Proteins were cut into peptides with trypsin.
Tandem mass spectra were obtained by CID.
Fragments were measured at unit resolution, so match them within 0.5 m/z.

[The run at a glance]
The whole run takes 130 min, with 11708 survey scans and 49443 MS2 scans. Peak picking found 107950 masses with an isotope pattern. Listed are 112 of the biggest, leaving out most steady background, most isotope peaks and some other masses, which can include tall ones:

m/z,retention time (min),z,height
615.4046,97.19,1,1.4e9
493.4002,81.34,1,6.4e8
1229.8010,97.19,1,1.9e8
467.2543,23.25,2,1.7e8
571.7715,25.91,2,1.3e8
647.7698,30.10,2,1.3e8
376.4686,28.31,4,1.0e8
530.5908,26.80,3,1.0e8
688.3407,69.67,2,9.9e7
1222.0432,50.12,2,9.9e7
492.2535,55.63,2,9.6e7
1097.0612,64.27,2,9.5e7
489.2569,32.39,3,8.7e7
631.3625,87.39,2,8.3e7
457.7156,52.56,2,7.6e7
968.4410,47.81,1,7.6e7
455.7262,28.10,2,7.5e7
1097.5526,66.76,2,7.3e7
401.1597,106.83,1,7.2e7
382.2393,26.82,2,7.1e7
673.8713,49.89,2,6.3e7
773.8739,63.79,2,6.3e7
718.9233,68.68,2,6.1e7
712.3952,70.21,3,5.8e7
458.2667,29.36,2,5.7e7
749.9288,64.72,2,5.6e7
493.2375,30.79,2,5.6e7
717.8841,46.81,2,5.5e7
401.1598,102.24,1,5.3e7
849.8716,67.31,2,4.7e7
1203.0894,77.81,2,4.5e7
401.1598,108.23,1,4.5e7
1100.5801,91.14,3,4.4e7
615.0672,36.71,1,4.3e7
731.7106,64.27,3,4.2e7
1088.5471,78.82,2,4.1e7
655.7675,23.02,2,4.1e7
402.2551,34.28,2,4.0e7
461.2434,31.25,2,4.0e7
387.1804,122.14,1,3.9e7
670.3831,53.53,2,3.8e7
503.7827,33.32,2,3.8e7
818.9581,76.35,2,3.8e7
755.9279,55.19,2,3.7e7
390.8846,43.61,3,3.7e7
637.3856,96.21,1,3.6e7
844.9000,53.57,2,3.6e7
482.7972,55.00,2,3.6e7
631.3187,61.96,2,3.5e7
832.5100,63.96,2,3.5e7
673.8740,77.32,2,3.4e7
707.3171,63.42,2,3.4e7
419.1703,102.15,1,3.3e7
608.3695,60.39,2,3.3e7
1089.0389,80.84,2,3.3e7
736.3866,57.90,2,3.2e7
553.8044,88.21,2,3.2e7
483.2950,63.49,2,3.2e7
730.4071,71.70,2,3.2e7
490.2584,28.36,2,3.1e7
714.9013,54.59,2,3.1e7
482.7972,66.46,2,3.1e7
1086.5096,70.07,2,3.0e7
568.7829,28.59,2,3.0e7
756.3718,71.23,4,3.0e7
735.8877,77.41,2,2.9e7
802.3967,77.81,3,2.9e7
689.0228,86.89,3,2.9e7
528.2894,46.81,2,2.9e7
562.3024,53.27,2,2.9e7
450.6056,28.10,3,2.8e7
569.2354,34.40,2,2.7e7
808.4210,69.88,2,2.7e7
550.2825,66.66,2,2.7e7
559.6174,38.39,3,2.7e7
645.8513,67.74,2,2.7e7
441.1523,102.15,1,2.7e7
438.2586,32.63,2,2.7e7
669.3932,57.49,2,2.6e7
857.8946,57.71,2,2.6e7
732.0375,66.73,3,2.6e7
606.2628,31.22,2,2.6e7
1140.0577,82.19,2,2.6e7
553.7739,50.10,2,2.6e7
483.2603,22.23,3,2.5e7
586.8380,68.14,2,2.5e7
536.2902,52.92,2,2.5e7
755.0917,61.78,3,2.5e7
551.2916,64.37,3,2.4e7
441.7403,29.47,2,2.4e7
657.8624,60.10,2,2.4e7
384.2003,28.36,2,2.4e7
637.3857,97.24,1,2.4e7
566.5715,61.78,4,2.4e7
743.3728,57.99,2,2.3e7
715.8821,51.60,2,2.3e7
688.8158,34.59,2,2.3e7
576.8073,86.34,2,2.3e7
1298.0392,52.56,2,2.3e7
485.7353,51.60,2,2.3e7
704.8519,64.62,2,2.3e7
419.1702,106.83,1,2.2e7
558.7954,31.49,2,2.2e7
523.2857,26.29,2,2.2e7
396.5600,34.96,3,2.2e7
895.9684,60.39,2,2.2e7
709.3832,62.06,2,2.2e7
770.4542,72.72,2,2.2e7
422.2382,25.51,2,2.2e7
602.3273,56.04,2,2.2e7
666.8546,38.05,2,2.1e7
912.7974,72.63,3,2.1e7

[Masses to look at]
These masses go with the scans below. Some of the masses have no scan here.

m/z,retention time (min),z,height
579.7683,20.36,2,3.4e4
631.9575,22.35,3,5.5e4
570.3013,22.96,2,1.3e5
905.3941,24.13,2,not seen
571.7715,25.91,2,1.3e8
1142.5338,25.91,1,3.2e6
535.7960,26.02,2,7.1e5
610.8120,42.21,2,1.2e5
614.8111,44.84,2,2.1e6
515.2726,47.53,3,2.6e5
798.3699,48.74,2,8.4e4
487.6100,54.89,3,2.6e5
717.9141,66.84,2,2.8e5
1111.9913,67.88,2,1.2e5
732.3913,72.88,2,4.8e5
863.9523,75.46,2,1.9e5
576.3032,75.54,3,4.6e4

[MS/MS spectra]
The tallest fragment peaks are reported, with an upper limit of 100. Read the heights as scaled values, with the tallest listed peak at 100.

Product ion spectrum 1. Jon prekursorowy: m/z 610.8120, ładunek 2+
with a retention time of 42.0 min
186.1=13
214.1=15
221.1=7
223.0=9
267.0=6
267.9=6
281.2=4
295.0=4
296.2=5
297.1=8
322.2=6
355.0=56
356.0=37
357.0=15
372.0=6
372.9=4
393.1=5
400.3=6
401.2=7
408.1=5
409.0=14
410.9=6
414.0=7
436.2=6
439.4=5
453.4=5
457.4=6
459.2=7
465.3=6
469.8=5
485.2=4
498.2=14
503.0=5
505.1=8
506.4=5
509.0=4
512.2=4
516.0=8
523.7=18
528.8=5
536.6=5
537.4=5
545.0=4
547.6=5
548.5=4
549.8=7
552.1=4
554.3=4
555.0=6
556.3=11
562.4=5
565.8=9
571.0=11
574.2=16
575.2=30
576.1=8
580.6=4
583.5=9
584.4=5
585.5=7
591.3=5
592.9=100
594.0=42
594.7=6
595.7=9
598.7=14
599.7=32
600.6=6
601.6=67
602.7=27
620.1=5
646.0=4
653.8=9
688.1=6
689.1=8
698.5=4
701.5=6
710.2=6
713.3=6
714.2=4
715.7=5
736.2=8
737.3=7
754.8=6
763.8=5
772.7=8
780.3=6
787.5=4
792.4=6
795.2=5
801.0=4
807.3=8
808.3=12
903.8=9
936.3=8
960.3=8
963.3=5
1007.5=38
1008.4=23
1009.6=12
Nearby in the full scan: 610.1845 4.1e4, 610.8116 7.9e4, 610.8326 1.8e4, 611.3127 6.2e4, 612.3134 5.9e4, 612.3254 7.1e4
Plausible peptides:
* NVAEAEVVFDK: uncertain, 50%
Ion assignments:
precursor-H2O++	601.6
y9	1007.5
y9 isotope	1008.4
b2	214.1
y3	409.0
a2	186.1
y6	736.2
y8	936.3
y7	807.3
b7	713.3
b5	485.2

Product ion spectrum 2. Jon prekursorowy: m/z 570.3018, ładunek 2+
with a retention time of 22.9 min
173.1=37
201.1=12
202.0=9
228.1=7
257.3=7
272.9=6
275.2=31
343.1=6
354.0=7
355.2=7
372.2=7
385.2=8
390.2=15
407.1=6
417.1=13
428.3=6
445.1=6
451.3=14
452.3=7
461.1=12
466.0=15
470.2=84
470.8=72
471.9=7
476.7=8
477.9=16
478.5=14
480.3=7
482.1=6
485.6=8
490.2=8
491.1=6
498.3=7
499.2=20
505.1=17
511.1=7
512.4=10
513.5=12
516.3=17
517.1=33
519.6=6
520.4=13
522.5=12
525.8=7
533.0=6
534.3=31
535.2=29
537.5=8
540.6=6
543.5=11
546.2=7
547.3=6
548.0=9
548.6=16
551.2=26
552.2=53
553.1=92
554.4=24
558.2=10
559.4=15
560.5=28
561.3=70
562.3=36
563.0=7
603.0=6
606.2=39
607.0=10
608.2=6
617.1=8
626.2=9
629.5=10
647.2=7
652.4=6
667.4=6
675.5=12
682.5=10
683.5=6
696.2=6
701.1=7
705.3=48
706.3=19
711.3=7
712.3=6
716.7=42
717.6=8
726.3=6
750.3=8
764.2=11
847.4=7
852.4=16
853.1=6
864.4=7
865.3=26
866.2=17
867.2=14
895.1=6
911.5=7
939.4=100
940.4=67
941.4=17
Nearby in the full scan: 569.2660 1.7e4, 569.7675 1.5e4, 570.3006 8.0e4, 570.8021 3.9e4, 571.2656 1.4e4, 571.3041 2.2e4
Plausible peptides:
* TVSFVTDDKK: secure, 99%
Ion assignments:
y8	939.4
y8++	470.2
precursor-H2O++	561.3
y8 isotope	940.4
y6	705.3
y5	606.2
a2	173.1
y2	275.2
b5	534.3
b8	865.3
y6 isotope	706.3
b8 isotope	866.2
y4	505.1
b5-H2O	516.3
y7	852.4
y3	390.2
b4-H2O	417.1
b2	201.1
b7	750.3
y3-H2O	372.2
a4	407.1

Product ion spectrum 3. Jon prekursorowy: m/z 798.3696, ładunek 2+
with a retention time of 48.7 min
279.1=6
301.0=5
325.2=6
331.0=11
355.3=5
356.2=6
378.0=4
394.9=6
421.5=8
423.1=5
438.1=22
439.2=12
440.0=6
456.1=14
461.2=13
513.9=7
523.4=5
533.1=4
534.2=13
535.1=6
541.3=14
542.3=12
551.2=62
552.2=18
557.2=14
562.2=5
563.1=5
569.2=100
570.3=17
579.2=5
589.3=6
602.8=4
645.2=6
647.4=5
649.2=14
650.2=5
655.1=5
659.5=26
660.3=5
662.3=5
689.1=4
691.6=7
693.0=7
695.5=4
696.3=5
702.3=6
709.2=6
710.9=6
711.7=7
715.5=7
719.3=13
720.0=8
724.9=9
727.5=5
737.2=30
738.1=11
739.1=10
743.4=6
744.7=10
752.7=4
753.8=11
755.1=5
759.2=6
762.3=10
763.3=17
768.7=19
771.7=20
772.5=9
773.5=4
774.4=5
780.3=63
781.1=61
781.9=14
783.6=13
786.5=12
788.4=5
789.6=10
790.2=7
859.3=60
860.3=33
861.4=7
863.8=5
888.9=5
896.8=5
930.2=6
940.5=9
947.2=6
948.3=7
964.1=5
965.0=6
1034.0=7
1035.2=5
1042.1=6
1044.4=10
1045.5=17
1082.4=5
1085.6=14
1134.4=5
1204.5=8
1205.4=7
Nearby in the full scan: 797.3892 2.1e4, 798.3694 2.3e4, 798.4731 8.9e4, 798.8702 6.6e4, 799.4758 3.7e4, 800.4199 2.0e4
Plausible peptides:
* FMLC(+57.02)GGAPLSGDSQR: secure, 99%
Ion assignments:
y8	859.3
y8 isotope	860.3
b7	737.2
y13++	659.5
y6	649.2
b4-H2O	534.2
b7-H2O	719.3
b7 isotope	738.1
precursor-H2O++	789.6
y7	762.3
y11	1044.4
y14++	724.9
y12	1204.5
y12 isotope	1205.4
b4-H2O isotope	535.1
b9	947.2
b2	279.1
y6 isotope	650.2
y5	562.2

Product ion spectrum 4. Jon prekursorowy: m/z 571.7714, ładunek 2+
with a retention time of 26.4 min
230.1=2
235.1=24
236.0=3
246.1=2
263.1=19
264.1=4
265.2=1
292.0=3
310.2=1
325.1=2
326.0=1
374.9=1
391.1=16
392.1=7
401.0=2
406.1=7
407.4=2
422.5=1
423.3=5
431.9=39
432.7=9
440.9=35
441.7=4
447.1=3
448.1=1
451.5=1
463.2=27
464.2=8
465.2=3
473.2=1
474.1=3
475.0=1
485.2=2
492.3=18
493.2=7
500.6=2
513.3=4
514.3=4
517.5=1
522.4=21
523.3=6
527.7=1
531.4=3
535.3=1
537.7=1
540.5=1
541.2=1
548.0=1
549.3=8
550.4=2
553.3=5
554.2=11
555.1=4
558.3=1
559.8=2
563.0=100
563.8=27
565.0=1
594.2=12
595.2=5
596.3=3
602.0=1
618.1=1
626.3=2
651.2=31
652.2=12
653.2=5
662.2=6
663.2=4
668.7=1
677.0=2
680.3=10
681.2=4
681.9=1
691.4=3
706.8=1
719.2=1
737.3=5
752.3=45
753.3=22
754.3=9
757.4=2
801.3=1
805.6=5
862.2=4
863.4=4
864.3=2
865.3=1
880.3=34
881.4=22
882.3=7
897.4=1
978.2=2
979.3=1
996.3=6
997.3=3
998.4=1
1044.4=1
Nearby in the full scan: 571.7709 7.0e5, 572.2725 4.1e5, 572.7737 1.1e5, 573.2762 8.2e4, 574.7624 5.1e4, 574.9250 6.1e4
Plausible peptides:
* VYQTGMGC(+57.02)VK: secure, 99%
Ion assignments:
precursor-H2O++	563.0
y7	752.3
y8++	440.9
y8	880.3
y6	651.2
y4	463.2
a2	235.1
y8 isotope	881.4
y7 isotope	753.3
y9++	522.4
b2	263.1
b4	492.3
b3	391.1
y5	594.2
y6 isotope	652.2
b6	680.3
b5	549.3
b4 isotope	493.2
y3	406.1
b6-H2O	662.2
b9	996.3
y5 isotope	595.2
b7	737.3
y8-NH3	863.4
b6 isotope	681.2
b9 isotope	997.3
b4-H2O	474.1
y8-NH3 isotope	864.3
b5 isotope	550.4
b4-H2O isotope	475.0

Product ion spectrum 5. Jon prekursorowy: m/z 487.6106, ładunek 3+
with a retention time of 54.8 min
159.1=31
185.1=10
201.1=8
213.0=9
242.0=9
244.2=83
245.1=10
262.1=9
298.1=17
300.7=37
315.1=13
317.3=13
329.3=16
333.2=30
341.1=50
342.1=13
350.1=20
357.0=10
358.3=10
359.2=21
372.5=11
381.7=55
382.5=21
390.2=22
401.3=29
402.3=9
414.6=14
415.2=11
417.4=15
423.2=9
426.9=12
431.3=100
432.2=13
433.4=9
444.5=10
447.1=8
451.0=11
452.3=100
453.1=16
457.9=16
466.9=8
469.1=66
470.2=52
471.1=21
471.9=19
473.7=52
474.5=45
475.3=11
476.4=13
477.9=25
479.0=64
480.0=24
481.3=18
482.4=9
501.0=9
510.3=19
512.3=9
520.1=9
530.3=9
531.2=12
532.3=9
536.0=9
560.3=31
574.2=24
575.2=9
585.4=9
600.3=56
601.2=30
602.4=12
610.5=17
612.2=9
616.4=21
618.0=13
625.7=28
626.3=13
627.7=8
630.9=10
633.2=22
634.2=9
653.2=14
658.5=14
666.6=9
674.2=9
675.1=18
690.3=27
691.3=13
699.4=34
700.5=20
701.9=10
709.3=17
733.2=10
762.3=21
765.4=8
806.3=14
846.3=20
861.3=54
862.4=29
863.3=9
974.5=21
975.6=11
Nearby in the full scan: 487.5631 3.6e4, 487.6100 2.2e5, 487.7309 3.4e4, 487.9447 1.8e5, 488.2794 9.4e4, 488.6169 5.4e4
Plausible peptides:
* LKVEYEVLPGWK: probable, 95%
Ion assignments:
b7++	431.3
y4++	244.2
y4-H2O	469.1
y5	600.3
b6++	381.7
b7	861.3
b3	341.1
y5++	300.7
y6	699.4
immonium W	159.1
y2	333.2
b7 isotope	862.4
b5	633.2
y3	390.2
b8	974.5
b6	762.3
y6 isotope	700.5
y6++	350.1
y10++	610.5
y7++	414.6
b5++	317.3
b8 isotope	975.6
b2	242.0
b5 isotope	634.2

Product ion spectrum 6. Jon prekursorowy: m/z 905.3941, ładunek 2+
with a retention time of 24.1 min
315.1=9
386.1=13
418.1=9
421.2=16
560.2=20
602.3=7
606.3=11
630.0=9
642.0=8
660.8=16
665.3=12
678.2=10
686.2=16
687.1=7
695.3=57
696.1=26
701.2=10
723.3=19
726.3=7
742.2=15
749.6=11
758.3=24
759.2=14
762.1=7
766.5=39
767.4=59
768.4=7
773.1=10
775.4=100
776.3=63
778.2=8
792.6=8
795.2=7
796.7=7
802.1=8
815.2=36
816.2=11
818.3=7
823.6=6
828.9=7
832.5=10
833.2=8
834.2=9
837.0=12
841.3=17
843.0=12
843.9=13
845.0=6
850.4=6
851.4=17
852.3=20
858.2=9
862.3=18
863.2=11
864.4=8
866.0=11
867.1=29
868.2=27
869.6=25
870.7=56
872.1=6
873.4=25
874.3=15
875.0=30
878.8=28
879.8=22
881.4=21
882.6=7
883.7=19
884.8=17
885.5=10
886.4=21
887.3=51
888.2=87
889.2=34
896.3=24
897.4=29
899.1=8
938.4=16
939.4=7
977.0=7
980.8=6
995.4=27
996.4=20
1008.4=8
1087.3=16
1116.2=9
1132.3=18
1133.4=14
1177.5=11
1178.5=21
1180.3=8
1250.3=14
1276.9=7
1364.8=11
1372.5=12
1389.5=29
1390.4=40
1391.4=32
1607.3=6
Plausible peptides:
* FIC(+57.02)PC(+57.02)HGSQYNNQGK: secure, 99%
Ion assignments:
y13++	775.4
y12++	695.3
b6	815.2
y12	1389.5
y9	995.4
precursor-H2O++	896.3
y5	560.2
y9 isotope	996.4
y6	723.3
y10	1132.3
y7	851.4
b3	421.2
y8	938.4
b9	1087.3
b10	1250.3
y10 isotope	1133.4
y12-NH3	1372.5
b6 isotope	816.2
b5	678.2
y3-NH3	315.1
y7-NH3	834.2
y8 isotope	939.4
b7	872.1

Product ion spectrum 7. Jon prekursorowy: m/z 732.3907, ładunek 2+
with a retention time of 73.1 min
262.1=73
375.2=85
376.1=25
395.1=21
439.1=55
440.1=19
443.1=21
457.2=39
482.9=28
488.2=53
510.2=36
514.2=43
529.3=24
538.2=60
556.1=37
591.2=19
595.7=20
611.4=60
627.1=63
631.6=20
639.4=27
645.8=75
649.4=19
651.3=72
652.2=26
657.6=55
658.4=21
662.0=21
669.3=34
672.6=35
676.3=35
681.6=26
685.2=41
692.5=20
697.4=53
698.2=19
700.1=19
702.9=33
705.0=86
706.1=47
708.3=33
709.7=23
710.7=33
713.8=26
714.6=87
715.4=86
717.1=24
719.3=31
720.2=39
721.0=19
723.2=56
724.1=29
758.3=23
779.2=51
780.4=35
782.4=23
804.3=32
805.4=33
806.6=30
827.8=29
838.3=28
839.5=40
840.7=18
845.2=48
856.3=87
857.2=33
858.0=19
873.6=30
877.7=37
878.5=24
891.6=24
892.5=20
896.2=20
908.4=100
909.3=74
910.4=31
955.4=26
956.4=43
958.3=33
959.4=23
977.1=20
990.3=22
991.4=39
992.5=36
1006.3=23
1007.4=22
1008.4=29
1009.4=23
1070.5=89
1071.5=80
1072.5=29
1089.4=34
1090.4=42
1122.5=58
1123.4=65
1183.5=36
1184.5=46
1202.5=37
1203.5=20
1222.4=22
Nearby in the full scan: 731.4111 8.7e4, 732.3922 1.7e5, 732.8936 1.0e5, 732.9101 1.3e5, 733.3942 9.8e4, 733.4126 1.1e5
Plausible peptides:
* ELVDVEQYLLSR: secure, 99%
Ion assignments:
y7	908.4
y3	375.2
y7 isotope	909.3
y2	262.1
y5	651.3
b5-H2O	538.2
y10++	611.4
y9	1122.5
precursor-H2O++	723.2
b4-H2O	439.1
y4	488.2
y6	779.2
b6	685.2
b4	457.2
b10	1202.5
b5	556.1
b9	1089.4
y5 isotope	652.2
y3 isotope	376.1
b10 isotope	1203.5
b4-H2O isotope	440.1

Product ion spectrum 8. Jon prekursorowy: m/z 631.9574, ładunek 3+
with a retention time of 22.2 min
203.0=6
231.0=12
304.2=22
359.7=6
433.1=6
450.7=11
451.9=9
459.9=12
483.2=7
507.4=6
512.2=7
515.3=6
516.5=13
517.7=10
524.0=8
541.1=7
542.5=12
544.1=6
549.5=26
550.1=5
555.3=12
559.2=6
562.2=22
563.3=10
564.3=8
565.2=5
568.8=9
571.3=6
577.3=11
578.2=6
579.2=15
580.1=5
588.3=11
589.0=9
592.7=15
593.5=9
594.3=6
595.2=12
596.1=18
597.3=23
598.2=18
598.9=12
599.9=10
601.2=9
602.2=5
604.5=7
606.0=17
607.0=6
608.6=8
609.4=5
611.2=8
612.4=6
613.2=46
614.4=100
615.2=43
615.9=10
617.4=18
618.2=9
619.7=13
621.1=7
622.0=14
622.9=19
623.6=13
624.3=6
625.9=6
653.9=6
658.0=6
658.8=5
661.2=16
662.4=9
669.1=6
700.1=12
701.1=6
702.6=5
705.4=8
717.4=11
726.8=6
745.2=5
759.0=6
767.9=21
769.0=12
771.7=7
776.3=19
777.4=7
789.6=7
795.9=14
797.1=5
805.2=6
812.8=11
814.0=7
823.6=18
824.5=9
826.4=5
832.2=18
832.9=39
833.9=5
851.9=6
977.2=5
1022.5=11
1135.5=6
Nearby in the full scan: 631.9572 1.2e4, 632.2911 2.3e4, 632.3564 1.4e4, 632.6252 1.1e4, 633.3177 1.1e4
Plausible peptides:
* TEETKEEEEKVEEER: secure, 99%
Ion assignments:
y2	304.2
y4	562.2
y12++	767.9
y13++	832.2
b10++	617.4
y5	661.2
b13++	795.9
b2	231.0
y7++	459.9
y11++	717.4
y4 isotope	563.3
y5 isotope	662.4
y9++ or b5	589.0
a2	203.0

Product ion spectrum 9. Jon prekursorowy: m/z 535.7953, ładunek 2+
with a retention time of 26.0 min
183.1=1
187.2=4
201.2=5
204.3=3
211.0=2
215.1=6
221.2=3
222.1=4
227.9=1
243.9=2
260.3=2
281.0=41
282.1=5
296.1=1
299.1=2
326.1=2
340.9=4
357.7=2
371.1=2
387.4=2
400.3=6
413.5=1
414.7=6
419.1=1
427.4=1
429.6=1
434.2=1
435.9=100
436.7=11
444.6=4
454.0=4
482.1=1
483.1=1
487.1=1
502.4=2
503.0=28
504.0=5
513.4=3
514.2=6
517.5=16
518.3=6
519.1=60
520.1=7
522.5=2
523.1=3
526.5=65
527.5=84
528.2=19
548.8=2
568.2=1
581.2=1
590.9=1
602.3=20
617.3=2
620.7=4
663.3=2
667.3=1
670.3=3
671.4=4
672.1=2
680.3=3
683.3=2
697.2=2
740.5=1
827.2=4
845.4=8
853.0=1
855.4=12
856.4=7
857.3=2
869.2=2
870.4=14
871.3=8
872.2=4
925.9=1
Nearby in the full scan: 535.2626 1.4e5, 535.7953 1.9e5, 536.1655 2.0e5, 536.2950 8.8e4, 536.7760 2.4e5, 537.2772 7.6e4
Plausible peptides: unidentified

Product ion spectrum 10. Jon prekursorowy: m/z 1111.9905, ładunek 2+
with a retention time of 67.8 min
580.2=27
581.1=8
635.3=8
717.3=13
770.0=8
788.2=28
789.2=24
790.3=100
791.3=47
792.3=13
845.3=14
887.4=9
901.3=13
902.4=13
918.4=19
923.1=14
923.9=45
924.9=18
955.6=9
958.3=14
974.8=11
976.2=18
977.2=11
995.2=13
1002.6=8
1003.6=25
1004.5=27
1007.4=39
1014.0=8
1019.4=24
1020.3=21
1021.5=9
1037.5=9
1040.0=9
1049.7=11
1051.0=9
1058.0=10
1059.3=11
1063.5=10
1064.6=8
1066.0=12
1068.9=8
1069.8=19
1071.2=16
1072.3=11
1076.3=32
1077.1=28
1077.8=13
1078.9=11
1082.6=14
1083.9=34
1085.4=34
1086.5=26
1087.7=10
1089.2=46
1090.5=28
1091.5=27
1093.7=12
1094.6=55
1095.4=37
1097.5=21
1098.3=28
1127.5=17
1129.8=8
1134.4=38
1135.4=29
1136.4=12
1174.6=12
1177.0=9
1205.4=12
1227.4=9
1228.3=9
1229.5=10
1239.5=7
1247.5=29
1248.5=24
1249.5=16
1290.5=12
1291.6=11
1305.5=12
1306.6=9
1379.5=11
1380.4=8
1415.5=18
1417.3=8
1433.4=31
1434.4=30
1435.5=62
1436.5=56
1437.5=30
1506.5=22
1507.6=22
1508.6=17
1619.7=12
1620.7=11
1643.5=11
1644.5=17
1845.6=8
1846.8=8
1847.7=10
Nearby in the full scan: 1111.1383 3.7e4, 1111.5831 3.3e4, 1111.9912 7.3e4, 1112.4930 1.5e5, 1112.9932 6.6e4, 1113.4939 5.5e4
Plausible peptides:
* GC(+57.02)C(+57.02)PELAGMLDTQPIC(+57.02)LC(+57.02)K: secure, 99%
Ion assignments:
y6	790.3
y12	1435.5
y12 isotope	1436.5
y6 isotope	791.3
b10	1089.2
y16++	923.9
y9	1134.4
y18++	1083.9
b13	1433.4
b13 isotope	1434.4
y9 isotope	1135.4
y10	1247.5
b7	788.2
y4	580.2
y10 isotope	1248.5
y8	1019.4
y13	1506.5
y13 isotope	1507.6
y7	918.4
b13-H2O	1415.5
b9	976.2
b8	845.3
b9-H2O	958.3
b6	717.3
y7-NH3	901.3
b12	1305.5
y14	1619.7
y14 isotope	1620.7
b9 isotope	977.2
b12 isotope	1306.6
y4 isotope	581.1
y16	1845.6
b7-H2O	770.0
y16 isotope	1846.8

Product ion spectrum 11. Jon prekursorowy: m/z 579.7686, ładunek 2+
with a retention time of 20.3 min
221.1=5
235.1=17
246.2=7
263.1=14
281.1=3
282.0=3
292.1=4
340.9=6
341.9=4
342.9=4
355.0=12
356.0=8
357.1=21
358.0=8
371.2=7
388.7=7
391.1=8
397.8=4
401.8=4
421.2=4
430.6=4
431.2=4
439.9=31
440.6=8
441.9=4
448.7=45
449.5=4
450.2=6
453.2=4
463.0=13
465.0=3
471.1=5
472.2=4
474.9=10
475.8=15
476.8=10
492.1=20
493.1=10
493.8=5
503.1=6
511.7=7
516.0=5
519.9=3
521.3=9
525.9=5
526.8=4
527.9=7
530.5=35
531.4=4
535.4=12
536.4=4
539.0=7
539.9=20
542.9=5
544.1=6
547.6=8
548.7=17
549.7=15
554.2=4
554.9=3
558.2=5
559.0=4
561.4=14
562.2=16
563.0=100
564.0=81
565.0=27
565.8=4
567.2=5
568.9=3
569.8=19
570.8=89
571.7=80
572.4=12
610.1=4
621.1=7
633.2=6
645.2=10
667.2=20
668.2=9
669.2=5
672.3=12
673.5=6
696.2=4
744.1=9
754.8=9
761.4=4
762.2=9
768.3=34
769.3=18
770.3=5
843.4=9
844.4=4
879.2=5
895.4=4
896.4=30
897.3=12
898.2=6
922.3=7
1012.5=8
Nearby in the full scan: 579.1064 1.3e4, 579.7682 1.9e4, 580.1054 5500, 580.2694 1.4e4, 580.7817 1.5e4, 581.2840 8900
Relative to scan 4, the neutral mass is about 15.99 Da heavier. Shared peaks include that scan's b2, b3, b4 and y4. Shifted by that mass: that scan's b6 to 696.2, b9 to 1012.5, y6 to 667.2, y7 to 768.3, y8 to 896.4.
Plausible peptides:
* VYQTGM(+15.99)GC(+57.02)VK: secure, 99%
Ion assignments:
precursor-H2O++	570.8
y8++	448.7
y9++	530.5
y7	768.3
y8	896.4
b4	492.1
y6	667.2
y7 isotope	769.3
a2	235.1
b2	263.1
y4	463.0
y8 isotope	897.3
y6 isotope	668.2
a5 or y9-H2O++	521.3
b3	391.1
b9	1012.5
y2	246.2
b8-H2O	895.4
b6	696.2

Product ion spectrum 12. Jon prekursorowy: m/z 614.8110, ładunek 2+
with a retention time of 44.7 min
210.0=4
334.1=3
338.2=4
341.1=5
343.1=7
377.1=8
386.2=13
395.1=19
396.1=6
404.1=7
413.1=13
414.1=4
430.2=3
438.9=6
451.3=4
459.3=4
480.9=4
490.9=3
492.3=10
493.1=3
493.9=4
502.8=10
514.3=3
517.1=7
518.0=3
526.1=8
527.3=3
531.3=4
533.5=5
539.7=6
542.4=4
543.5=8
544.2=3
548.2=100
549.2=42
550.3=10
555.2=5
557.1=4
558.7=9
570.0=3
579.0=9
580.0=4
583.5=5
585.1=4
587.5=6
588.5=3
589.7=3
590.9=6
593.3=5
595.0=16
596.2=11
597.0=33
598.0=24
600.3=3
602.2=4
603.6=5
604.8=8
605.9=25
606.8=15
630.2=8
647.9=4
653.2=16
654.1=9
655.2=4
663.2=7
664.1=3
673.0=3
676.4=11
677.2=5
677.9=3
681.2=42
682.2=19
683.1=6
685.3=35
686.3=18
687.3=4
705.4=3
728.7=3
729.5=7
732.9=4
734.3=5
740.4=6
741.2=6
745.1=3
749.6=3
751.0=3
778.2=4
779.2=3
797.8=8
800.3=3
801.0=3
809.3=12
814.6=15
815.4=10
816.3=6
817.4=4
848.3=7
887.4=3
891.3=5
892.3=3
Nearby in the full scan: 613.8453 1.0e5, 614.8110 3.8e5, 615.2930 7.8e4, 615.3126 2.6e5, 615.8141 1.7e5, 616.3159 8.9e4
Plausible peptides:
* (-17.03)-QLSTMHPIYR: secure, 99%
Ion assignments:
y4	548.2
b6	681.2
y4 isotope	549.2
y5	685.3
precursor-H2O++	605.9
b4-H2O	395.1
b6 isotope	682.2
y5 isotope	686.3
b4	413.1
y8++	502.8
b5-H2O	526.1
b8	891.3
y2	338.2
y3	451.3
b4 isotope	414.1
b5	544.2
b8 isotope	892.3

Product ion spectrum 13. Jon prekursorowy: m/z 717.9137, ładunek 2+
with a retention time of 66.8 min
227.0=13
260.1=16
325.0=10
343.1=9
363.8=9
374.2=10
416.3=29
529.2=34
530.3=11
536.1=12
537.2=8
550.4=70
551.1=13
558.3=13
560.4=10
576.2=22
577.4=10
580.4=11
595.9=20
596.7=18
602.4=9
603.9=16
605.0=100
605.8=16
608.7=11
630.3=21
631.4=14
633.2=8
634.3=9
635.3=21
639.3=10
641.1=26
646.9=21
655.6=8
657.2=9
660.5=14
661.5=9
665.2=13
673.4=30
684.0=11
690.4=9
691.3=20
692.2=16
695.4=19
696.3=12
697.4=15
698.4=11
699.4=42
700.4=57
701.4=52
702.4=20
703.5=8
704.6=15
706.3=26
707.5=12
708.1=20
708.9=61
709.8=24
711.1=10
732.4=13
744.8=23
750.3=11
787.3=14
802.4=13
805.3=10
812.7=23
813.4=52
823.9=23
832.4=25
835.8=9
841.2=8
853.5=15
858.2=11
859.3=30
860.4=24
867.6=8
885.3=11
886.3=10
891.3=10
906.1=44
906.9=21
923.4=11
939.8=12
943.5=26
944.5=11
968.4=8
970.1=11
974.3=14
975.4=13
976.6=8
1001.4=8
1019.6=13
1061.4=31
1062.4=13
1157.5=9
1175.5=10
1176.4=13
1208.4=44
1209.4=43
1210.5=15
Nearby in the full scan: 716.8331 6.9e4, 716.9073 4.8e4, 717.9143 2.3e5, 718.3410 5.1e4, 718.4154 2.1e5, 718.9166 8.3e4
Plausible peptides:
* LIFSDGTATLGVLK: secure, 99%
Ion assignments:
y12++	605.0
precursor-H2O++	708.9
y12	1208.4
y5	529.2
y11	1061.4
y9	859.3
y4	416.3
b5	576.2
y6	630.3
y2	260.1
b8-H2O	787.3
y10	974.3
b2	227.0
y11 isotope	1062.4
b10	1019.6
y8	802.4
y5 isotope	530.3
b3	374.2
b12	1175.5
b8	805.3
b12-H2O	1157.5
b10-H2O	1001.4
b6	633.2

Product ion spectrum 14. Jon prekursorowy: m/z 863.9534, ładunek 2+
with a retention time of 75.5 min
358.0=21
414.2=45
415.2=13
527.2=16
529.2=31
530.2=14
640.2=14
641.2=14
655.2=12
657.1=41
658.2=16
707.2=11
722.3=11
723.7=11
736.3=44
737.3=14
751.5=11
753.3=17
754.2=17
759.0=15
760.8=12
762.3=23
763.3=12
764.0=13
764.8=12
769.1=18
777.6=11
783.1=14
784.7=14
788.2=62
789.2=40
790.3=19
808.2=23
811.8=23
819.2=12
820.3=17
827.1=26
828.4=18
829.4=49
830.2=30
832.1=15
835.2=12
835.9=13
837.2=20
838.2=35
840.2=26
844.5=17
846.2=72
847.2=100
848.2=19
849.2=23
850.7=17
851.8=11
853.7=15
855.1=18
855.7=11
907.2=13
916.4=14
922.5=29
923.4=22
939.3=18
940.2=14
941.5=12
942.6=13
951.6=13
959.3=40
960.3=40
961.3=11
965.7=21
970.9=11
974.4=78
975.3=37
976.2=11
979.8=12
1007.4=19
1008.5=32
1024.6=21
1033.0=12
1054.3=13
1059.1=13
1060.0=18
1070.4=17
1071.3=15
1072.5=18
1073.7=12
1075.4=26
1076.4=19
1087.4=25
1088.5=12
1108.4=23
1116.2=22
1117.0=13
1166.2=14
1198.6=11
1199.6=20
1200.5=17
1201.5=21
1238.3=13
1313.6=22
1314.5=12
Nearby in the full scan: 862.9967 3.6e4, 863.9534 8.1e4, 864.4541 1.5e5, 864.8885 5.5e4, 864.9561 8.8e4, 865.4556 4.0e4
Plausible peptides:
* LENAVLLWMQDPAAR: secure, 99%
Ion assignments:
y8	974.4
y7	788.2
y4	414.2
y6	657.1
y7 isotope	789.2
y8 isotope	975.3
y5	529.2
y9	1087.4
b11	1313.6
precursor-H2O++	855.1
b7	753.3
b9 or y9-NH3	1070.4
b5	527.2
y6 isotope	658.2
b6	640.2
y5 isotope	530.2
y4 isotope	415.2
y9 isotope	1088.5
b11 isotope	1314.5
b10	1198.6

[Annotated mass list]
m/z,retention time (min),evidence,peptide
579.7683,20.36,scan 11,VYQTGM(+15.99)GC(+57.02)VK
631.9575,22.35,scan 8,TEETKEEEEKVEEER
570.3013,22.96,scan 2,TVSFVTDDKK
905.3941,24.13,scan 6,FIC(+57.02)PC(+57.02)HGSQYNNQGK
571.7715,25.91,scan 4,VYQTGMGC(+57.02)VK
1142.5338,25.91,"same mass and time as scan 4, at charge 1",VYQTGMGC(+57.02)VK
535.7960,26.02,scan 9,unknown
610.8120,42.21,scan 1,NVAEAEVVFDK (uncertain)
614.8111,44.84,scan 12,(-17.03)-QLSTMHPIYR
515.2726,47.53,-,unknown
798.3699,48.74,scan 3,FMLC(+57.02)GGAPLSGDSQR
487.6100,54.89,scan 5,LKVEYEVLPGWK
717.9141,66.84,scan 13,LIFSDGTATLGVLK
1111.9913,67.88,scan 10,GC(+57.02)C(+57.02)PELAGMLDTQPIC(+57.02)LC(+57.02)K
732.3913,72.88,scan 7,ELVDVEQYLLSR
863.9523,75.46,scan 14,LENAVLLWMQDPAAR
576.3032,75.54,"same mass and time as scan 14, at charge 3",LENAVLLWMQDPAAR